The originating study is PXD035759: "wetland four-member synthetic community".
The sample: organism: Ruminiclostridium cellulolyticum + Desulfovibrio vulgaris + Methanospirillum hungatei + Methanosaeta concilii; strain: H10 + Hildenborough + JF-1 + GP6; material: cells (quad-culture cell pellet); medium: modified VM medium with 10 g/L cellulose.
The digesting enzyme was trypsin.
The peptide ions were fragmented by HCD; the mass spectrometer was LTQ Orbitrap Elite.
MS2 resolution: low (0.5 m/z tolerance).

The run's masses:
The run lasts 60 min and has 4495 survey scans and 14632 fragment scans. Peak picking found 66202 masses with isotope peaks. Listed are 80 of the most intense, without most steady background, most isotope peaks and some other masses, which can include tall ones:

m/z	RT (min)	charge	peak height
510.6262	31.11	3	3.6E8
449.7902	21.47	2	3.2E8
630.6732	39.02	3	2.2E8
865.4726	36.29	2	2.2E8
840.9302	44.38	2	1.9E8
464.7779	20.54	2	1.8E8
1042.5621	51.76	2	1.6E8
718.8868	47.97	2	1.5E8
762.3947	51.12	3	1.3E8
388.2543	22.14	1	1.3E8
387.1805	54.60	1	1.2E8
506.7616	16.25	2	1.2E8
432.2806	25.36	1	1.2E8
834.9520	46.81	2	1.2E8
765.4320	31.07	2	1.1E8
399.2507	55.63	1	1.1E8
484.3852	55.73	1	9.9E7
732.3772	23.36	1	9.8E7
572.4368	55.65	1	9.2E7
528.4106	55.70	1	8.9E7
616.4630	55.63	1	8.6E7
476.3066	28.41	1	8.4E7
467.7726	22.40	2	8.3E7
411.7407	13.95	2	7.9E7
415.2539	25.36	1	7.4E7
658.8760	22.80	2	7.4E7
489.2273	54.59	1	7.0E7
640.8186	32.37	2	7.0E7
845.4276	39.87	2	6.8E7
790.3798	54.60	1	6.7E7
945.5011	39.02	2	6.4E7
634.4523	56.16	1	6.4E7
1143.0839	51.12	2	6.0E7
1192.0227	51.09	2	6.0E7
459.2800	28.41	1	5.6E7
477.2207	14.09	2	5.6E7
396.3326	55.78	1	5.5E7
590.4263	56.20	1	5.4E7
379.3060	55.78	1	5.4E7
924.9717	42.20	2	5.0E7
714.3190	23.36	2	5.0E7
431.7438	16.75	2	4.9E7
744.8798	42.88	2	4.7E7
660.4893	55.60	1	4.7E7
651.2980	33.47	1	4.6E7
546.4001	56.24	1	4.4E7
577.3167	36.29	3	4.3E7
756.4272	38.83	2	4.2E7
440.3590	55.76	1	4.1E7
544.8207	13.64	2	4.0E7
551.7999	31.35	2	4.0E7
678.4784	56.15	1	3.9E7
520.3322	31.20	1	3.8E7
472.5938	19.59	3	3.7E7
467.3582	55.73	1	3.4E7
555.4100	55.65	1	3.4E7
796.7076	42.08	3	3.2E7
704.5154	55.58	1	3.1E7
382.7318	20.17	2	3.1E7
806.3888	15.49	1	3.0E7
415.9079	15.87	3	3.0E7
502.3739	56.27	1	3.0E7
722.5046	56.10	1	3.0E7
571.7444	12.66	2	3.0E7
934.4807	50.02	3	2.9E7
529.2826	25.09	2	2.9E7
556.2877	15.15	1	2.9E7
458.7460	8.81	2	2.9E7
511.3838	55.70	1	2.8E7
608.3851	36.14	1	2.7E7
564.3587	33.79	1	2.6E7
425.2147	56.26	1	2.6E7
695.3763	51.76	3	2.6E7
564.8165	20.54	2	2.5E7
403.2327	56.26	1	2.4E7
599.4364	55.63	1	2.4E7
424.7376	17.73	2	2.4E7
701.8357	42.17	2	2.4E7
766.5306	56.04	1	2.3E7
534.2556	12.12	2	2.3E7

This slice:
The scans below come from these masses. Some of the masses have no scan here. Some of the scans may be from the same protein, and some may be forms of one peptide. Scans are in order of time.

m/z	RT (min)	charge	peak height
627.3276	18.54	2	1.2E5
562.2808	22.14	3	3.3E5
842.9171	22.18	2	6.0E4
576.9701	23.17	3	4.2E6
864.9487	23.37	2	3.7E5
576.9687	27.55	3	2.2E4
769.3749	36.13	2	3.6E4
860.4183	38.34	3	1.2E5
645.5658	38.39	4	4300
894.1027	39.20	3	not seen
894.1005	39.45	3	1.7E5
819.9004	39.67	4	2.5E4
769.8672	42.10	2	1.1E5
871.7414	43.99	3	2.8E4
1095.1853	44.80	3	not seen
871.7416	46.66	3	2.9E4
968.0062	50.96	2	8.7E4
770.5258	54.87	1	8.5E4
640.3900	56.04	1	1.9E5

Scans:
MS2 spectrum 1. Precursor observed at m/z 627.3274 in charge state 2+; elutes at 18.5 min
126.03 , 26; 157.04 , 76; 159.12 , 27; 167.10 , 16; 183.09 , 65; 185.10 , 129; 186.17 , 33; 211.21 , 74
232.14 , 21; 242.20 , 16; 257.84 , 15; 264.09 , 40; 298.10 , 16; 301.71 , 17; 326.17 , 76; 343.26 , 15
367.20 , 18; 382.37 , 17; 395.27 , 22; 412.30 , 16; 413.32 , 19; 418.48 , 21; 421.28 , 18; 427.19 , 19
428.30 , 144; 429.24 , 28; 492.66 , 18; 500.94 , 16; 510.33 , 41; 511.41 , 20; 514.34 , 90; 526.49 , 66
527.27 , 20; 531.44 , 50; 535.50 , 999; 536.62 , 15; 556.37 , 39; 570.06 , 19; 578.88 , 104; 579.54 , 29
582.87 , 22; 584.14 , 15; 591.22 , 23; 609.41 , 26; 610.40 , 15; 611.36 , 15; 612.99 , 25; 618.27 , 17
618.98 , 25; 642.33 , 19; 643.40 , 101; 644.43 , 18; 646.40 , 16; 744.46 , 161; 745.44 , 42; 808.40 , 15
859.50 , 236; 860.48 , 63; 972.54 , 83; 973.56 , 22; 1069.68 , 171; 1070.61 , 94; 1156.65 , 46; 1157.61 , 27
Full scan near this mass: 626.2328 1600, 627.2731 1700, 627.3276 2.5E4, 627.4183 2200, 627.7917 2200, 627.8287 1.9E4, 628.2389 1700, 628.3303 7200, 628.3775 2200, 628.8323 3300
Proposed peptide: PSPLDTSQPVGR, probability 0.99
Source protein: Endoglucanase F (celCCF, P37698)
Peak labels: b2 = 185.10, y2 = 232.14, b3-H2O = 264.09, b4 = 395.27, y4 = 428.30, y4 M+1 = 429.24, b5 = 510.33, y10(2+) = 535.50, y5 = 556.37, y11(2+) = 578.88, y6 = 643.40, y6 M+1 = 644.43, y7 = 744.46, y7 M+1 = 745.44, y8 = 859.50, y8 M+1 = 860.48, y9 = 972.54, y9 M+1 = 973.56, y10 = 1069.68, y10 M+1 = 1070.61, y11 = 1156.65, y11 M+1 = 1157.61

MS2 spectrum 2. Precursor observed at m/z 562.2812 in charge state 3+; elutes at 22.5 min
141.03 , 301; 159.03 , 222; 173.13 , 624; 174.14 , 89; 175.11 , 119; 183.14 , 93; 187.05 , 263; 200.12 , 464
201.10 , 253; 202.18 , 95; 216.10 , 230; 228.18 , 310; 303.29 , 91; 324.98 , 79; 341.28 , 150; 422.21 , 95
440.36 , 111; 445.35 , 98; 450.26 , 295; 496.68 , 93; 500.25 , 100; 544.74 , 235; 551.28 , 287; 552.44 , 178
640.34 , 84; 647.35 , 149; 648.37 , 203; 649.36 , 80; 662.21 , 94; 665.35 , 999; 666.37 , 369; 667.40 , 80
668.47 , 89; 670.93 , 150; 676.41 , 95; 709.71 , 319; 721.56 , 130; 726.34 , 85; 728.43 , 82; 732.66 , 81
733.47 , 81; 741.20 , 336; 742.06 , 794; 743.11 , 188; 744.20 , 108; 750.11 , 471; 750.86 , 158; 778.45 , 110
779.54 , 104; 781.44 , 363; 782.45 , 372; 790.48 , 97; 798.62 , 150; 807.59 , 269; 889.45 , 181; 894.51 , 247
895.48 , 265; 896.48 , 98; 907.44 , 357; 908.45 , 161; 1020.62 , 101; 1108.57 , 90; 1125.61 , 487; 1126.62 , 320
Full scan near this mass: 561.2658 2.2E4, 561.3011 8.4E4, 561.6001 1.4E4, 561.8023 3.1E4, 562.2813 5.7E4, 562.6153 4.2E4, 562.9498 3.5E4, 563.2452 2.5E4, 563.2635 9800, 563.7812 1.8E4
Proposed peptide: ADGTSKPSYINTFQR, probability 0.99
Source protein: Endoglucanase F (celCCF, P37698)
Peak labels: a2 = 159.03, b4(2+) = 173.13, y1 = 175.11, b2 = 187.05, a3 = 216.10, y2 = 303.29, b9-H2O(2+) = 445.35, y3 = 450.26, y4 = 551.28, y5-H2O = 647.35, y5 = 665.35, y5 M+1 = 666.37, y11(2+) = 670.93, y12(2+) = 721.56, b8-H2O = 726.34, y13(2+) = 750.11, y6 = 778.45, y14(2+) = 807.59, b9-H2O = 889.45, b9 = 907.44, b9 M+1 = 908.45, b10 = 1020.62, y9-NH3 = 1108.57, y9 = 1125.61, y9 M+1 = 1126.62

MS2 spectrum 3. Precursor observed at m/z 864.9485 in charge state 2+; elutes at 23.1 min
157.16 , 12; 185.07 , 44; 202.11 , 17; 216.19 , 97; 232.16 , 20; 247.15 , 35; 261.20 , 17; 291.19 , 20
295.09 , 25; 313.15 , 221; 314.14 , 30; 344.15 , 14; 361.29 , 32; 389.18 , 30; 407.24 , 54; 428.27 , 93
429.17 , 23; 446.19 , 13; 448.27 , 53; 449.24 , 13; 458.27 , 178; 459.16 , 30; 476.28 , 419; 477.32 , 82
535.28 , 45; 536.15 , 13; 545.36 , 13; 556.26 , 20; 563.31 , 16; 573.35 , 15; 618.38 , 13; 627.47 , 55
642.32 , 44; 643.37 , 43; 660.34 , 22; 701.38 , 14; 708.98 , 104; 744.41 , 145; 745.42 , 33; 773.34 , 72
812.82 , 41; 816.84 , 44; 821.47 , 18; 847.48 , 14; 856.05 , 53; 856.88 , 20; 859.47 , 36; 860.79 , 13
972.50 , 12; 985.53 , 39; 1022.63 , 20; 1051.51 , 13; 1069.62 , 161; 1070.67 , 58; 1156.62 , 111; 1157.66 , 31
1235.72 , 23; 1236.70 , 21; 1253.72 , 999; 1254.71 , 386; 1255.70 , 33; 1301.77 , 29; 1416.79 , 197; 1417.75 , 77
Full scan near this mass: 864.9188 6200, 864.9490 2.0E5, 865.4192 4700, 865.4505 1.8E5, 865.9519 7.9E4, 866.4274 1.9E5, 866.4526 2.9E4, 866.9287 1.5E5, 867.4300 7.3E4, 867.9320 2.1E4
Compared with scan 1, this peptide measures about 475.24 Da heavier. Shared peaks include that scan's b2, y2, y4, y7, y8, y10 and y11. Shifted by that mass: that scan's b5 to 985.53 (b9 here).
Proposed peptide: PSKYPSPLDTSQPVGR, probability 0.99
Source protein: Endoglucanase F (celCCF, P37698)
Peak labels: b2 = 185.07, y2 = 232.16, b3-H2O = 295.09, b3 = 313.15, y4 = 428.27, y4 M+1 = 429.17, a4 = 448.27, b4-H2O = 458.27, b4 = 476.28, b4 M+1 = 477.32, b5 = 573.35, y12(2+) = 627.47, b6-H2O = 642.32, b6 = 660.34, y13(2+) = 708.98, y7 = 744.41, y7 M+1 = 745.42, parent-H2O(2+) = 856.05, y8 = 859.47, b9 = 985.53, y10 = 1069.62, y10 M+1 = 1070.67, y11 = 1156.62, y11 M+1 = 1157.66, y12-H2O = 1235.72, y12 = 1253.72, y12 M+1 = 1254.71, b12 = 1301.77, y13 = 1416.79, y13 M+1 = 1417.75

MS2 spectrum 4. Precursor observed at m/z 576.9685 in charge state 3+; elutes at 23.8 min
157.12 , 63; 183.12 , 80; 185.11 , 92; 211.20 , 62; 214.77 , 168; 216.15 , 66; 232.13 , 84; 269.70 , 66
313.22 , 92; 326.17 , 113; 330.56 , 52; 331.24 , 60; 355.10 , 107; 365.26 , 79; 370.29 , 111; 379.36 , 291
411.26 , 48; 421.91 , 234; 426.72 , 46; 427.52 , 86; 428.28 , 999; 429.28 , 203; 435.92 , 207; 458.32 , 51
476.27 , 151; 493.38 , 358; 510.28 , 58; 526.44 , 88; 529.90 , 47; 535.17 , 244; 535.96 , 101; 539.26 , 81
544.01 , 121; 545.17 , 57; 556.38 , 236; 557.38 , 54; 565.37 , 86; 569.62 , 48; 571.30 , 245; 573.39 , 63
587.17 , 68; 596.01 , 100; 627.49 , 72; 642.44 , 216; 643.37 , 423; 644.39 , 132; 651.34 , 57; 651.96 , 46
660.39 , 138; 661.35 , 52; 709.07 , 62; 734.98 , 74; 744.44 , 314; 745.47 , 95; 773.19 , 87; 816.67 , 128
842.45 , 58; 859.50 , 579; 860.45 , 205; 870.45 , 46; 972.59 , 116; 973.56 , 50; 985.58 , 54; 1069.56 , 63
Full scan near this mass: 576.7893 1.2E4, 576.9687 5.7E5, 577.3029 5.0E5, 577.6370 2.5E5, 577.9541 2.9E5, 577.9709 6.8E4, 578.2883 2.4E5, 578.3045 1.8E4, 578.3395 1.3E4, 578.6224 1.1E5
Same neutral mass as scan 3, at another charge. Shared peaks include scan 3's b6, b9, y2, y4, y7, y8, y12(2+) and y13(2+).
Proposed peptide: PSKYPSPLDTSQPVGR, probability 0.99
Source protein: Endoglucanase F (celCCF, P37698)
Peak labels: b2 = 185.11, y4(2+) = 214.77, y2 = 232.13, b3 = 313.22, y3 = 331.24, b7(2+) = 379.36, y4-NH3 = 411.26, y4 = 428.28, y4 M+1 = 429.28, b8(2+) = 435.92, b4-H2O = 458.32, b4 = 476.27, b9(2+) = 493.38, y10-H2O(2+) = 526.44, b10(2+) = 544.01, y5 = 556.38, y5 M+1 = 557.38, parent-H2O(3+) = 571.30, b5 = 573.39, y12(2+) = 627.49, b12-H2O(2+) or b6-H2O = 642.44, y6 = 643.37, y6 M+1 = 644.39, b12(2+) = 651.34, b6 = 660.39, b6 M+1 = 661.35, y13(2+) = 709.07, y7 = 744.44, y7 M+1 = 745.47, y14(2+) = 773.19, y15(2+) = 816.67, y8-NH3 = 842.45, y8 = 859.50, y8 M+1 = 860.45, b8 = 870.45, y9 = 972.59, y9 M+1 = 973.56, b9 = 985.58

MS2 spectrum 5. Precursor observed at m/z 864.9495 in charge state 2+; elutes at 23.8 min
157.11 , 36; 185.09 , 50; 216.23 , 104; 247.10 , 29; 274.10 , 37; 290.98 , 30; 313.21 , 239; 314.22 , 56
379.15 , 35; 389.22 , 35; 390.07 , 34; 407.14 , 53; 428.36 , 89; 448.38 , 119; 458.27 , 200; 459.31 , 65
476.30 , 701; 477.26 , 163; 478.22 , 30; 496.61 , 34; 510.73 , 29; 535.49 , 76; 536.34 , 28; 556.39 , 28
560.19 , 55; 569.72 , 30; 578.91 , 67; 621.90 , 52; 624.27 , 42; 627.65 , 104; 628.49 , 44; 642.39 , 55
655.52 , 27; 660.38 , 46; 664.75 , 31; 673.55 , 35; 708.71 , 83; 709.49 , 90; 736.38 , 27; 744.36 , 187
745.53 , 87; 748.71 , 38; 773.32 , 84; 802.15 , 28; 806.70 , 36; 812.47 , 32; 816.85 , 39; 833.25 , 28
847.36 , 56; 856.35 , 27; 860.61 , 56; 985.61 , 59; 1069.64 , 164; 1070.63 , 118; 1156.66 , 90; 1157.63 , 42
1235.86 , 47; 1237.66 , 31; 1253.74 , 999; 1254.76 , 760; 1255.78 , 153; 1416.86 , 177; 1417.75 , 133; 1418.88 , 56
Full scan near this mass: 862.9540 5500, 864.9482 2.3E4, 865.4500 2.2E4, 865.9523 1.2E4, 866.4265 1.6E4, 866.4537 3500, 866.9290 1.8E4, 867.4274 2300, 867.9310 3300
Same neutral mass as scan 4, in a different charge state and at about the same time. Recurring here: scan 4's b3, b4, b6, b9, y4, y7, y12(2+) and y14(2+).
Proposed peptide: PSKYPSPLDTSQPVGR, probability 0.99
Source protein: Endoglucanase F (celCCF, P37698)
Peak labels: b2 = 185.09, b3 = 313.21, y4 = 428.36, a4 = 448.38, b4-H2O = 458.27, b4 = 476.30, b4 M+1 = 477.26, y12(2+) = 627.65, b6-H2O = 642.39, b6 = 660.38, y7 = 744.36, y7 M+1 = 745.53, y14(2+) = 773.32, b9 = 985.61, y10 = 1069.64, y10 M+1 = 1070.63, y11 = 1156.66, y11 M+1 = 1157.63, y12 = 1253.74, y12 M+1 = 1254.76, y13 = 1416.86, y13 M+1 = 1417.75

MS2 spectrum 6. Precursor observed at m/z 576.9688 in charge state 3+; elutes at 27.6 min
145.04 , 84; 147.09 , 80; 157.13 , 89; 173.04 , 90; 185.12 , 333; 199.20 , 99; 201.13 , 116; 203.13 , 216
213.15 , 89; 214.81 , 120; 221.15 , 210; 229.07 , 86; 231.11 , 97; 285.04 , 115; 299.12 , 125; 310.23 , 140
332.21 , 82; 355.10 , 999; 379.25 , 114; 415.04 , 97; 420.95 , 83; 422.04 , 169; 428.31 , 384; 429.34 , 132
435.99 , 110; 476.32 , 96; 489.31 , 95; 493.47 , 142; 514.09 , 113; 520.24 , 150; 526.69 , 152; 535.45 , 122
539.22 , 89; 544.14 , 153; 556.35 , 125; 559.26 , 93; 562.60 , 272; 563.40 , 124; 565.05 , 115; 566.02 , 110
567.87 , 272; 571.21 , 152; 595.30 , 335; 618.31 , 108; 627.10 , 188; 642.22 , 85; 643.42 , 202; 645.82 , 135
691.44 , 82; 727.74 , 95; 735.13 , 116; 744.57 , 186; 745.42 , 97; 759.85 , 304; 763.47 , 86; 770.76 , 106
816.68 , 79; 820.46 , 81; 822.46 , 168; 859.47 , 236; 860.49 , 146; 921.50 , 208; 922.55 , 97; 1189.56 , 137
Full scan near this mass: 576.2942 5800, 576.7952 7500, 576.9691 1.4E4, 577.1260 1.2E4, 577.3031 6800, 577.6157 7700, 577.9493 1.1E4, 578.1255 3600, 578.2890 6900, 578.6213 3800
Same neutral mass as scan 5, in a different charge state, but 4 min later. Shared peaks include scan 5's b2, b4, y4 and y7.
Proposed peptide: PSKYPSPLDTSQPVGR, probability 0.99
Source protein: Endoglucanase F (celCCF, P37698)
Peak labels: b2 = 185.12, y4(2+) = 214.81, b7(2+) = 379.25, y4 = 428.31, y4 M+1 = 429.34, b8(2+) = 435.99, b4 = 476.32, b9(2+) = 493.47, b10(2+) = 544.14, y5 = 556.35, parent-H2O(3+) = 571.21, y6 = 643.42, y7 = 744.57, y7 M+1 = 745.42, y15(2+) = 816.68, y8 = 859.47, y8 M+1 = 860.49

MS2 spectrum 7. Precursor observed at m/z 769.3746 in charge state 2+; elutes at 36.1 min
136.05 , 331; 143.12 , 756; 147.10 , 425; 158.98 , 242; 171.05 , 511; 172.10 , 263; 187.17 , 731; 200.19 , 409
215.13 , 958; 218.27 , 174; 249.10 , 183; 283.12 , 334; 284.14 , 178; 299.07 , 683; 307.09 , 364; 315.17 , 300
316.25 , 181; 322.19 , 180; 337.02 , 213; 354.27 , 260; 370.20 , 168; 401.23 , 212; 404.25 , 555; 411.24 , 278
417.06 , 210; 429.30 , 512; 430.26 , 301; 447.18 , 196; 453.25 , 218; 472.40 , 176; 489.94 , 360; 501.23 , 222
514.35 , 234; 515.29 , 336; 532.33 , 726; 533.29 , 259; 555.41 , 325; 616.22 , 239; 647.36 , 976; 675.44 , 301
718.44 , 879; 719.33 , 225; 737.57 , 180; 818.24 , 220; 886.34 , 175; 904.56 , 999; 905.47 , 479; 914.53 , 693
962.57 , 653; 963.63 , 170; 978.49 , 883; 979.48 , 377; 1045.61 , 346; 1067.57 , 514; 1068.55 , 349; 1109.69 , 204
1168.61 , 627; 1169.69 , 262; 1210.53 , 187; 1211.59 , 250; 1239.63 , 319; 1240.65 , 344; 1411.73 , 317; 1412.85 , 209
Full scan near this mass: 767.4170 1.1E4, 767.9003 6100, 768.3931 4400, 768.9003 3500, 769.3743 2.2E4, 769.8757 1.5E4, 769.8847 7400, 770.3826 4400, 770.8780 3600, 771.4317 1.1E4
Proposed peptide: AVQATYWADQWAK, probability 0.99
Source protein: Endoglucanase F (celCCF, P37698)
Peak labels: imm Y = 136.05, a2 = 143.12, y1 = 147.10, imm W = 158.98, b2 = 171.05, y2-H2O = 200.19, y2 = 218.27, b3 = 299.07, b4 = 370.20, y3 = 404.25, b5-H2O = 453.25, y4-H2O = 514.35, y4 = 532.33, y4 M+1 = 533.29, y5 = 647.36, y6 = 718.44, y6 M+1 = 719.33, y7 = 904.56, y7 M+1 = 905.47, y8 = 1067.57, y8 M+1 = 1068.55, y9 = 1168.61, y9 M+1 = 1169.69, y10 = 1239.63

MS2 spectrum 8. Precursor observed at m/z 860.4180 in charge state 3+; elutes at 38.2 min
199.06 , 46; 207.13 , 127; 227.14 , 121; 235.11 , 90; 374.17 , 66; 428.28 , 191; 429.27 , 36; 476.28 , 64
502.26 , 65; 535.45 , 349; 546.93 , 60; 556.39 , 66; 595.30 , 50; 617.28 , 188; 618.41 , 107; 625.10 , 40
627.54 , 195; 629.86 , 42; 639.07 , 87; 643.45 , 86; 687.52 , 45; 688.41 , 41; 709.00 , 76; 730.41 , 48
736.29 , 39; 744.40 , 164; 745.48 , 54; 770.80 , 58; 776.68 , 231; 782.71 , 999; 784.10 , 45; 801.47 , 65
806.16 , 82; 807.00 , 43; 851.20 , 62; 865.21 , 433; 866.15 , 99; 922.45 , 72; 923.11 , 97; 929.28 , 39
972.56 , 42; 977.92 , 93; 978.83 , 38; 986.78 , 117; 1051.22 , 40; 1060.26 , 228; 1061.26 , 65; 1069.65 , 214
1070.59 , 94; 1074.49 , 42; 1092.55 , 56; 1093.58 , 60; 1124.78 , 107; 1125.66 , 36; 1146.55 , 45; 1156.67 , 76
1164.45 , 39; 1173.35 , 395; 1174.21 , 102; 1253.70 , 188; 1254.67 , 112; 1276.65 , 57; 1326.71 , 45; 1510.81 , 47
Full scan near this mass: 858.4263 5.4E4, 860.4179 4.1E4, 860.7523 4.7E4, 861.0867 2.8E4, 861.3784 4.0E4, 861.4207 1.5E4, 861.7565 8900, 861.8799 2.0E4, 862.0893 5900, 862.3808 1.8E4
Relative to scan 6, this peptide measures about 850.35 Da heavier. Shared peaks include scan 6's y4, y5, y6 and y7. Shifted by that mass: that scan's b4 to 1326.71 (b11 here).
Proposed peptide: YAPEFQDPSKYPSPLDTSQPVGR, probability 0.99
Source protein: Endoglucanase F (celCCF, P37698)
Peak labels: a2 = 207.13, b2 = 235.11, y4 = 428.28, y4 M+1 = 429.27, y10(2+) = 535.45, y5 = 556.39, y12(2+) = 627.54, y6 = 643.45, y13(2+) = 709.00, b6 = 736.29, y7 = 744.40, y7 M+1 = 745.48, y21-H2O(3+) or y21-NH3(3+) = 776.68, y21(3+) = 782.71, y22(3+) = 806.16, y16(2+) = 865.21, y17(2+) = 922.45, y9 = 972.56, y18(2+) = 986.78, y19-H2O(2+) = 1051.22, y19(2+) = 1060.26, y10 = 1069.65, y10 M+1 = 1070.59, y20(2+) = 1124.78, b10-NH3 = 1146.55, y11 = 1156.67, y21(2+) = 1173.35, y12 = 1253.70, y12 M+1 = 1254.67, b11 = 1326.71, b13 = 1510.81

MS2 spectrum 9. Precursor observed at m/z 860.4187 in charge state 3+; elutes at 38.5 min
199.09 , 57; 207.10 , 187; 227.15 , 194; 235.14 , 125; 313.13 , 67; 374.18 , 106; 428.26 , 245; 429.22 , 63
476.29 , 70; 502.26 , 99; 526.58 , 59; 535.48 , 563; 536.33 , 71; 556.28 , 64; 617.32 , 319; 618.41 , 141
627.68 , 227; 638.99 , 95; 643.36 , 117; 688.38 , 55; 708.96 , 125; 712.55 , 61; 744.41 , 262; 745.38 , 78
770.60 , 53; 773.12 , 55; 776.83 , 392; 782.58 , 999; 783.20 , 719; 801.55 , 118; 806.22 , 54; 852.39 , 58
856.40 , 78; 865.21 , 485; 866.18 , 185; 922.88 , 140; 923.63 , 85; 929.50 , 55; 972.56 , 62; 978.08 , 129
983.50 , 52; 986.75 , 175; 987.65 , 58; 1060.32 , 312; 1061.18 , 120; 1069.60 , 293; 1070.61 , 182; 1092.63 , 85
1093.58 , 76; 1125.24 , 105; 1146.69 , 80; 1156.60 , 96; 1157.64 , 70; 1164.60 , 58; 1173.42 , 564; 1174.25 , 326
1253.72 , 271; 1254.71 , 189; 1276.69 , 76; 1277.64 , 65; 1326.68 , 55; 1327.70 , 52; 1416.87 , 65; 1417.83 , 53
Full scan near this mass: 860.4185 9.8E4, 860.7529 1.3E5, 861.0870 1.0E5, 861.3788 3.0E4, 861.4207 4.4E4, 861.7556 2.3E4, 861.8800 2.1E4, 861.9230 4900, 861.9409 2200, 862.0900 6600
The same precursor as scan 8 and at about the same time. The peaks in common include scan 8's y13(2+), y16(2+), y17(2+), y18(2+), y19(2+), y21(2+), y21(3+) and y22(3+).
Proposed peptide: YAPEFQDPSKYPSPLDTSQPVGR, probability 0.99
Source protein: Endoglucanase F (celCCF, P37698)
Peak labels: a2 = 207.10, b2 = 235.14, y4 = 428.26, y4 M+1 = 429.22, y10(2+) = 535.48, y5 = 556.28, y12(2+) = 627.68, y6 = 643.36, y13(2+) = 708.96, b12(2+) = 712.55, y7 = 744.41, y7 M+1 = 745.38, y14(2+) = 773.12, y21(3+) = 782.58, y22(3+) = 806.22, y16(2+) = 865.21, y17(2+) = 922.88, y9 = 972.56, y18(2+) = 986.75, y19(2+) = 1060.32, y10 = 1069.60, y10 M+1 = 1070.61, b20(2+) = 1125.24, y11 = 1156.60, y11 M+1 = 1157.64, y21(2+) = 1173.42, y12 = 1253.72, y12 M+1 = 1254.71, b11 = 1326.68, b11 M+1 = 1327.70, y13 = 1416.87, y13 M+1 = 1417.83

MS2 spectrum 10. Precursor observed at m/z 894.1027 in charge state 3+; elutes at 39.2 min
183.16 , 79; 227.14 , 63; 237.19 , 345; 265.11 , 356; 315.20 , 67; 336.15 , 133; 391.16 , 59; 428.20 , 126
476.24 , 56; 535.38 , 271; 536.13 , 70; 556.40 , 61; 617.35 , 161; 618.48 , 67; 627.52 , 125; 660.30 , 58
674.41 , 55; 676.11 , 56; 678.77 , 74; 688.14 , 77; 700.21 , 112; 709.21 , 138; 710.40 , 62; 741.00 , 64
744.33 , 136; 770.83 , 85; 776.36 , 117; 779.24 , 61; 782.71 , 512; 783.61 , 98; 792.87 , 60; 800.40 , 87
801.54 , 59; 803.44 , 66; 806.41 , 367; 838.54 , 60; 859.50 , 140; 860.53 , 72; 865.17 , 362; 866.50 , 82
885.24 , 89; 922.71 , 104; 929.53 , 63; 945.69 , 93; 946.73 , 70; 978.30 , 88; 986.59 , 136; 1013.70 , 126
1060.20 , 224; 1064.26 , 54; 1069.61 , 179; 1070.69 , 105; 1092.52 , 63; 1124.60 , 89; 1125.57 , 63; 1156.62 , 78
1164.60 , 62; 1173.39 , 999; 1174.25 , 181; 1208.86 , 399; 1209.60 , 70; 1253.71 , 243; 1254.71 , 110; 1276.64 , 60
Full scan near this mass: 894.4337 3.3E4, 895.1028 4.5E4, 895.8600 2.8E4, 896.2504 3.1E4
Against scan 9, this peptide measures about 101.05 Da heavier. The peaks in common include that scan's y11, y12(2+), y16(2+), y17(2+), y18(2+), y19(2+), y21(2+) and y21(3+). Shifted by that mass: scan 9's b2 to 336.15 (b3 here).
Proposed peptide: TYAPEFQDPSKYPSPLDTSQPVGR, probability 0.99
Source protein: Endoglucanase F (celCCF, P37698)
Peak labels: a2 = 237.19, b2 = 265.11, b3 = 336.15, y4 = 428.20, y10(2+) = 535.38, y5 = 556.40, y12(2+) = 627.52, b6 or y13(2+) = 709.21, y7 = 744.33, y21(3+) = 782.71, b14(2+) = 806.41, y8 = 859.50, y8 M+1 = 860.53, y16(2+) = 865.17, y17(2+) = 922.71, y18(2+) = 986.59, y19(2+) = 1060.20, y10 = 1069.61, y10 M+1 = 1070.69, y20(2+) = 1124.60, y11 = 1156.62, y21(2+) = 1173.39, y22(2+) = 1208.86, y12 or b23(2+) = 1253.71

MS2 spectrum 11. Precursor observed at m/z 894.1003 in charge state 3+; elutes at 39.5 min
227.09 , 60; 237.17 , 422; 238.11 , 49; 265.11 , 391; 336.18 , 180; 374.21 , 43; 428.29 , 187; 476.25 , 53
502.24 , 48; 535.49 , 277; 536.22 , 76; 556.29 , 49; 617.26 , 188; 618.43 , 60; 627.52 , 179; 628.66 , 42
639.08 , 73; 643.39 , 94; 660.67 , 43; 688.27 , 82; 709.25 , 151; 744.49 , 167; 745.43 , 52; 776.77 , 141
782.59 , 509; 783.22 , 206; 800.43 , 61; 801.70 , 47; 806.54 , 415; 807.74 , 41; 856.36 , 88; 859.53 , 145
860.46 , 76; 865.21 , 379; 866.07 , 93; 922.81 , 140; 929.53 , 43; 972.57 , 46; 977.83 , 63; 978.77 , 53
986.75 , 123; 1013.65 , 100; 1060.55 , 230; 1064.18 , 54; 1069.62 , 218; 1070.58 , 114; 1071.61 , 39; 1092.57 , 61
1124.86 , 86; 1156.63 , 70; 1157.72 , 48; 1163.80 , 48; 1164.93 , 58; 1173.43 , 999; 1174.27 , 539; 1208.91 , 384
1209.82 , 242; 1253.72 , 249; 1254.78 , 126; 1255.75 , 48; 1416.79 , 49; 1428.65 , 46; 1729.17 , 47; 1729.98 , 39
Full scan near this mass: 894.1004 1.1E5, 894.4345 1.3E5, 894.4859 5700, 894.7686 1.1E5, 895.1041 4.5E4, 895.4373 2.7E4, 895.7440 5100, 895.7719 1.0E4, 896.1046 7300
The same precursor as scan 10 and at about the same time. The peaks in common include that scan's y12(2+), y16(2+), y17(2+), y18(2+), y20(2+), y21(2+), y21(3+) and y22(2+).
Proposed peptide: TYAPEFQDPSKYPSPLDTSQPVGR, probability 0.99
Source protein: Endoglucanase F (celCCF, P37698)
Peak labels: a2 = 237.17, b2 = 265.11, b3 = 336.18, y4 = 428.29, y10(2+) = 535.49, y5 = 556.29, y12(2+) = 627.52, y6 = 643.39, y13(2+) or b6 = 709.25, y7 = 744.49, y7 M+1 = 745.43, y21(3+) = 782.59, b14(2+) = 806.54, y8 = 859.53, y8 M+1 = 860.46, y16(2+) = 865.21, y17(2+) = 922.81, y9 = 972.57, y18(2+) = 986.75, y10 = 1069.62, y10 M+1 = 1070.58, y20(2+) = 1124.86, y11 = 1156.63, y11 M+1 = 1157.72, y21(2+) = 1173.43, y22(2+) = 1208.91, y12 = 1253.72, y12 M+1 = 1254.78, y13 = 1416.79

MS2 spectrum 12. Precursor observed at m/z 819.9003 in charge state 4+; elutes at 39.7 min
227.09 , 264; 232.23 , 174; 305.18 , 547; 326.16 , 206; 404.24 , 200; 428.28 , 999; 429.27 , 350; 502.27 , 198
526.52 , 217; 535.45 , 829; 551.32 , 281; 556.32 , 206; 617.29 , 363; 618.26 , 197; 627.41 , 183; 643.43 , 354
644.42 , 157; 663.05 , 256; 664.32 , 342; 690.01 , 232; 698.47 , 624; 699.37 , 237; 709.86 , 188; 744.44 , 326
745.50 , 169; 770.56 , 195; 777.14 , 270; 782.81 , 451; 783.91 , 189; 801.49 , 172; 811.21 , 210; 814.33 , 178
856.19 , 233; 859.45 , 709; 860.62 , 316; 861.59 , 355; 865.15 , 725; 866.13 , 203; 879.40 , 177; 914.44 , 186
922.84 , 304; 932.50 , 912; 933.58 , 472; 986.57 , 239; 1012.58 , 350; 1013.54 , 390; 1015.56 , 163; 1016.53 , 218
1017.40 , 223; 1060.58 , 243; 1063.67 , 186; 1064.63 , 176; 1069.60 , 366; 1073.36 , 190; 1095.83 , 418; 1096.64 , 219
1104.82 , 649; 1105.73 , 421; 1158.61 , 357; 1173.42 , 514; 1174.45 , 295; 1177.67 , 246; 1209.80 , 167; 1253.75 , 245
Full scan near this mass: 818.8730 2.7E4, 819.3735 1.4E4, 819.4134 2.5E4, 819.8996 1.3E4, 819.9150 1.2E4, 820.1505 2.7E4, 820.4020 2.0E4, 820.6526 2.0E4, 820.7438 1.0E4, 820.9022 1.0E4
Compared with scan 10, the neutral mass is about 596.29 Da heavier. Recurring here: that scan's y10, y10(2+), y12(2+), y16(2+), y17(2+), y18(2+), y21(2+) and y21(3+). Shifted by that mass, divided by the ion's charge: that scan's b2 to 861.59 (b8 here), b3 to 932.50 (b9 here), b14(2+) to 1104.82 (b20(2+) here).
Proposed peptide: DANKPATYAPEFQDPSKYPSPLDTSQPVGR, probability 0.99
Source protein: Endoglucanase F (celCCF, P37698)
Peak labels: y2 = 232.23, y4 = 428.28, y10(2+) = 535.45, y5 = 556.32, y12(2+) = 627.41, y6 = 643.43, y6 M+1 = 644.42, b7 = 698.47, b7 M+1 = 699.37, y7 = 744.44, y7 M+1 = 745.50, y21(3+) = 782.81, y16-H2O(2+) = 856.19, y8 = 859.45, y8 M+1 = 860.62, b8 = 861.59, y16(2+) = 865.15, b9-H2O = 914.44, y17(2+) = 922.84, b9 = 932.50, b9 M+1 = 933.58, y18(2+) = 986.57, b18(2+) = 1012.58, y10 = 1069.60, b20(2+) = 1104.82, b11 = 1158.61, y21(2+) = 1173.42, b22(2+) = 1209.80, y12 = 1253.75

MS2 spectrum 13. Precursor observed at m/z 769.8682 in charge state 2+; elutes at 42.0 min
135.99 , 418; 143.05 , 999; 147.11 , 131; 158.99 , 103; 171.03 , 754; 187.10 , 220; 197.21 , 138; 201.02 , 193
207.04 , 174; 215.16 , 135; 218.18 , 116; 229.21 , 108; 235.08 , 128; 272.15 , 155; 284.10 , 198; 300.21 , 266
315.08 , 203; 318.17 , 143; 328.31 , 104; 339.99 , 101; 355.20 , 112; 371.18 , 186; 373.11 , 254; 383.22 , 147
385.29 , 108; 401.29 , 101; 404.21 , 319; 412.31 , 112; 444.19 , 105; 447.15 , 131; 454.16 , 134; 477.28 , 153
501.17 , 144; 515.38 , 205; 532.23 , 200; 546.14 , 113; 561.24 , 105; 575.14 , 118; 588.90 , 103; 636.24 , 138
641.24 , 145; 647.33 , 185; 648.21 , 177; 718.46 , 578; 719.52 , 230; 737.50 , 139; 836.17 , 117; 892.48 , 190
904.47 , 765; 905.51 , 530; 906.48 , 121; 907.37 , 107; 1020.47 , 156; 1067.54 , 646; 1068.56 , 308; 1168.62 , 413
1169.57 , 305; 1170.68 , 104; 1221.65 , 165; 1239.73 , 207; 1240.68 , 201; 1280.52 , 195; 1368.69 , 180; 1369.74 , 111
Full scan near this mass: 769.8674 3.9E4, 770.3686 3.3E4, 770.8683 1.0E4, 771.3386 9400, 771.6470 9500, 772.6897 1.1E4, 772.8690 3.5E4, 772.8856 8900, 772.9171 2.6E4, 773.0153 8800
Compared with scan 7, the neutral mass is about 0.99 Da heavier. Recurring here: that scan's y3, y4, y5, y6, y7, y8, y9 and y10.
Proposed peptide: AVQ[Deamidated]ATYWADQWAK, probability 0.99
Source protein: Endoglucanase F (celCCF, P37698)
Peak labels: imm Y = 135.99, a2 = 143.05, y1 = 147.11, imm W = 158.99, b2 = 171.03, y2 = 218.18, a3 = 272.15, b3 = 300.21, b4 = 371.18, y3 = 404.21, y4-NH3 = 515.38, y4 = 532.23, y5 = 647.33, y6 = 718.46, y6 M+1 = 719.52, b8 = 892.48, y7 = 904.47, y7 M+1 = 905.51, y8 = 1067.54, y8 M+1 = 1068.56, y9 = 1168.62, y9 M+1 = 1169.57, y10-H2O = 1221.65, y10 = 1239.73, y10 M+1 = 1240.68, y11 = 1368.69, y11 M+1 = 1369.74

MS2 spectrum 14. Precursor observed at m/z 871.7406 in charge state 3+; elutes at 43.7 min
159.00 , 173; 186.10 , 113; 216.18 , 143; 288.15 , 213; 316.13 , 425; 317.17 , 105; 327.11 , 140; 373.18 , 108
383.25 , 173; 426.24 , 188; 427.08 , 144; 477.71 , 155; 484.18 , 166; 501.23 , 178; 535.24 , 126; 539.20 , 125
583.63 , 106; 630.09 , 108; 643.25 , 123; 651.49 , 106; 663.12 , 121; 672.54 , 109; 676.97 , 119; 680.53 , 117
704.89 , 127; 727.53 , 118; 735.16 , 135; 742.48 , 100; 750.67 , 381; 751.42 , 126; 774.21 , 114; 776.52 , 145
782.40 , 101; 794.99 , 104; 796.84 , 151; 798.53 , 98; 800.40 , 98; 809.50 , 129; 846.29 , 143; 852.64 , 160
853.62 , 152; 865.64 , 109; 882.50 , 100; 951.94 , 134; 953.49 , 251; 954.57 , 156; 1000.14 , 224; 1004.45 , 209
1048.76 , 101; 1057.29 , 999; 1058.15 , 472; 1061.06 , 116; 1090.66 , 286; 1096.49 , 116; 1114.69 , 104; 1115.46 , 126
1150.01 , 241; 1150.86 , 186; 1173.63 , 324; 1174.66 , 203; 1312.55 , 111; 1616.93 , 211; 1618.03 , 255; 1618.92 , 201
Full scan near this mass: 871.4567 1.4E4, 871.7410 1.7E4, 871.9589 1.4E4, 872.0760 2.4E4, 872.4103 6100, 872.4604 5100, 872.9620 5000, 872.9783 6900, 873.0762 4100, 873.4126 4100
Proposed peptide: WEGQPDTWNPTQGYTGNANLHVK, probability 0.99
Source protein: Endoglucanase F (celCCF, P37698)
Peak labels: a2 = 288.15, b2 = 316.13, b3 = 373.18, y3 = 383.25, b4-NH3 = 484.18, b4 = 501.23, y12(2+) = 651.49, y14(2+) = 750.67, y15-H2O(2+) = 798.53, y9 = 953.49, y9 M+1 = 954.57, y19(2+) = 1057.29, b9-H2O = 1096.49, y21(2+) = 1150.01, y11 = 1173.63, y11 M+1 = 1174.66, b11 = 1312.55

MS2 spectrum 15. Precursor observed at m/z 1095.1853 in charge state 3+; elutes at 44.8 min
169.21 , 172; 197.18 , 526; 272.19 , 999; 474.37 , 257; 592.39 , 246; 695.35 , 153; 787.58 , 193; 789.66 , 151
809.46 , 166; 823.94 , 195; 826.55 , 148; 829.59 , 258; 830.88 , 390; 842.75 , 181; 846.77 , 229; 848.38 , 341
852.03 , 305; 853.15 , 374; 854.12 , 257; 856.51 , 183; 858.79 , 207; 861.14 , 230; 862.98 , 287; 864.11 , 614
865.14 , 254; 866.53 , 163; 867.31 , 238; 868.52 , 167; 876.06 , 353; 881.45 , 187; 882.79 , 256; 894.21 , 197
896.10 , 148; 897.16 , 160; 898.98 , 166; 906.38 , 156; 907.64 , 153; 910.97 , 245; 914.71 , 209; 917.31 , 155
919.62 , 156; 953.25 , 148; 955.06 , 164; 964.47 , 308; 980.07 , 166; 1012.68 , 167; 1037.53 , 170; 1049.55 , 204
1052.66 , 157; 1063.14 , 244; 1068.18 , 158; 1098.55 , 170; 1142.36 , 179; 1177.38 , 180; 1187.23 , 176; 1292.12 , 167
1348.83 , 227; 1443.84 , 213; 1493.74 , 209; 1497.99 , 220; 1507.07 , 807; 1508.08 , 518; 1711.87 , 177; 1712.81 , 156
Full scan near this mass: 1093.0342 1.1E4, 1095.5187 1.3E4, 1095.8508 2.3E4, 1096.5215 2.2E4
Proposed peptide: YDANKPATYAPEFQDPSKYPSPLDTSQPVG, probability 0.45; none of these, probability 0.55
Source protein: Endoglucanase F (celCCF, P37698), if the peptide is right
Peak labels: y3 = 272.19, b5 = 592.39, b15(2+) = 856.51, b16-H2O(2+) = 896.10, b18(2+) = 1012.68, y19-H2O(2+) or b28(3+) = 1037.53, b20(2+) = 1142.36, b24(2+) = 1348.83, b27-H2O(2+) = 1497.99, b27(2+) = 1507.07, b15 = 1711.87, b15 M+1 = 1712.81

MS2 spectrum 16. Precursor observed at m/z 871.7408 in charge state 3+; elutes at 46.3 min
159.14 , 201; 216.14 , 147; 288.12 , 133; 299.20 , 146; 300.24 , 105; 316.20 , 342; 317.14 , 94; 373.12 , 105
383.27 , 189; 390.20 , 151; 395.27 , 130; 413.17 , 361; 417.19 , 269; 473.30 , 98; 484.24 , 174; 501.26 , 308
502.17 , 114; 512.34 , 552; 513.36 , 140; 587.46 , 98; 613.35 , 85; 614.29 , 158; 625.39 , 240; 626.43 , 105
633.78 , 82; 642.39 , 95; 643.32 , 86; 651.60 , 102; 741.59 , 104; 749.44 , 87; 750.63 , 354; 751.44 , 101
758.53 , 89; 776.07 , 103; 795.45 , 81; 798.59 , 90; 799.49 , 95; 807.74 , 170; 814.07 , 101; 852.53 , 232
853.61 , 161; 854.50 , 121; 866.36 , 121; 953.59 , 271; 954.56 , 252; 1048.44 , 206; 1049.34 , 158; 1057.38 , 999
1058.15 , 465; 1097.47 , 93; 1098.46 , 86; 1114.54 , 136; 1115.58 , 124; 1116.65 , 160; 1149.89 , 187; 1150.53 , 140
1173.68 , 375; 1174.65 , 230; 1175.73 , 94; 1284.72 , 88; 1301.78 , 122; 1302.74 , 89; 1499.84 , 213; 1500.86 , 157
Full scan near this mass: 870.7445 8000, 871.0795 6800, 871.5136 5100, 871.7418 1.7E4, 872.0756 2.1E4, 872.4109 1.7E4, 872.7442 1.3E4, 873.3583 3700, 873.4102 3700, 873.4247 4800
Same precursor as scan 14, but 3 min later. The peaks in common include scan 14's b4, y3, y9, y11, y12(2+), y14(2+), y19(2+) and y21(2+).
Proposed peptide: WEGQPDTWNPTQGYTGNANLHVK, probability 0.99
Source protein: Endoglucanase F (celCCF, P37698)
Peak labels: imm W = 159.14, a2 = 288.12, b2 = 316.20, b3 = 373.12, y3 = 383.27, a4 = 473.30, b4-NH3 = 484.24, b4 = 501.26, b4 M+1 = 502.17, y11(2+) = 587.46, y12-H2O(2+) = 642.39, y12(2+) = 651.60, y14-H2O(2+) = 741.59, b13(2+) = 749.44, y14(2+) = 750.63, y7 = 795.45, y15-H2O(2+) = 798.59, y15(2+) = 807.74, y8 = 852.53, y8 M+1 = 853.61, y9 = 953.59, y19(2+) = 1057.38, b9-NH3 = 1097.47, b9 = 1114.54, y10 = 1116.65, y21(2+) = 1149.89, y11 = 1173.68, y11 M+1 = 1174.65, y12-NH3 = 1284.72, y12 = 1301.78, y12 M+1 = 1302.74, y14 = 1499.84, y14 M+1 = 1500.86

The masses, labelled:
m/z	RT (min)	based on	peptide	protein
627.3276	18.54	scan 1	PSPLDTSQPVGR	celCCF
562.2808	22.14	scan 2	ADGTSKPSYINTFQR	celCCF
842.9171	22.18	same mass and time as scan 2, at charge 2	ADGTSKPSYINTFQR	celCCF
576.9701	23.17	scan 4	PSKYPSPLDTSQPVGR	celCCF
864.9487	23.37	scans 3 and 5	PSKYPSPLDTSQPVGR	celCCF
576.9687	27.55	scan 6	PSKYPSPLDTSQPVGR	celCCF
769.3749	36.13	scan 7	AVQATYWADQWAK	celCCF
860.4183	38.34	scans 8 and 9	YAPEFQDPSKYPSPLDTSQPVGR	celCCF
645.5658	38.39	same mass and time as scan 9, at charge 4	YAPEFQDPSKYPSPLDTSQPVGR	celCCF
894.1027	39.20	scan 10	TYAPEFQDPSKYPSPLDTSQPVGR	celCCF
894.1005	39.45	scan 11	TYAPEFQDPSKYPSPLDTSQPVGR	celCCF
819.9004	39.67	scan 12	DANKPATYAPEFQDPSKYPSPLDTSQPVGR	celCCF
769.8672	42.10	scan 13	AVQ[Deamidated]ATYWADQWAK	celCCF
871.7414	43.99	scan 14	WEGQPDTWNPTQGYTGNANLHVK	celCCF
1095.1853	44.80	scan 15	YDANKPATYAPEFQDPSKYPSPLDTSQPVG (only a guess)	celCCF, if the peptide is right
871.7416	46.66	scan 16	WEGQPDTWNPTQGYTGNANLHVK	celCCF
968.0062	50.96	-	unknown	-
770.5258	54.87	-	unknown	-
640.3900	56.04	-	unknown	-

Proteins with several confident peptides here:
- Scans 1, 2, 3, 4, 5, 6, 7, 8, 9, 10, 11, 12, 13, 14 and 16: 8 peptides of Endoglucanase F (celCCF, P37698). These scans cover residues 133-162, 197-211, 264-276 and 494-516 of its 722 residues. Scan 15 may belong here too.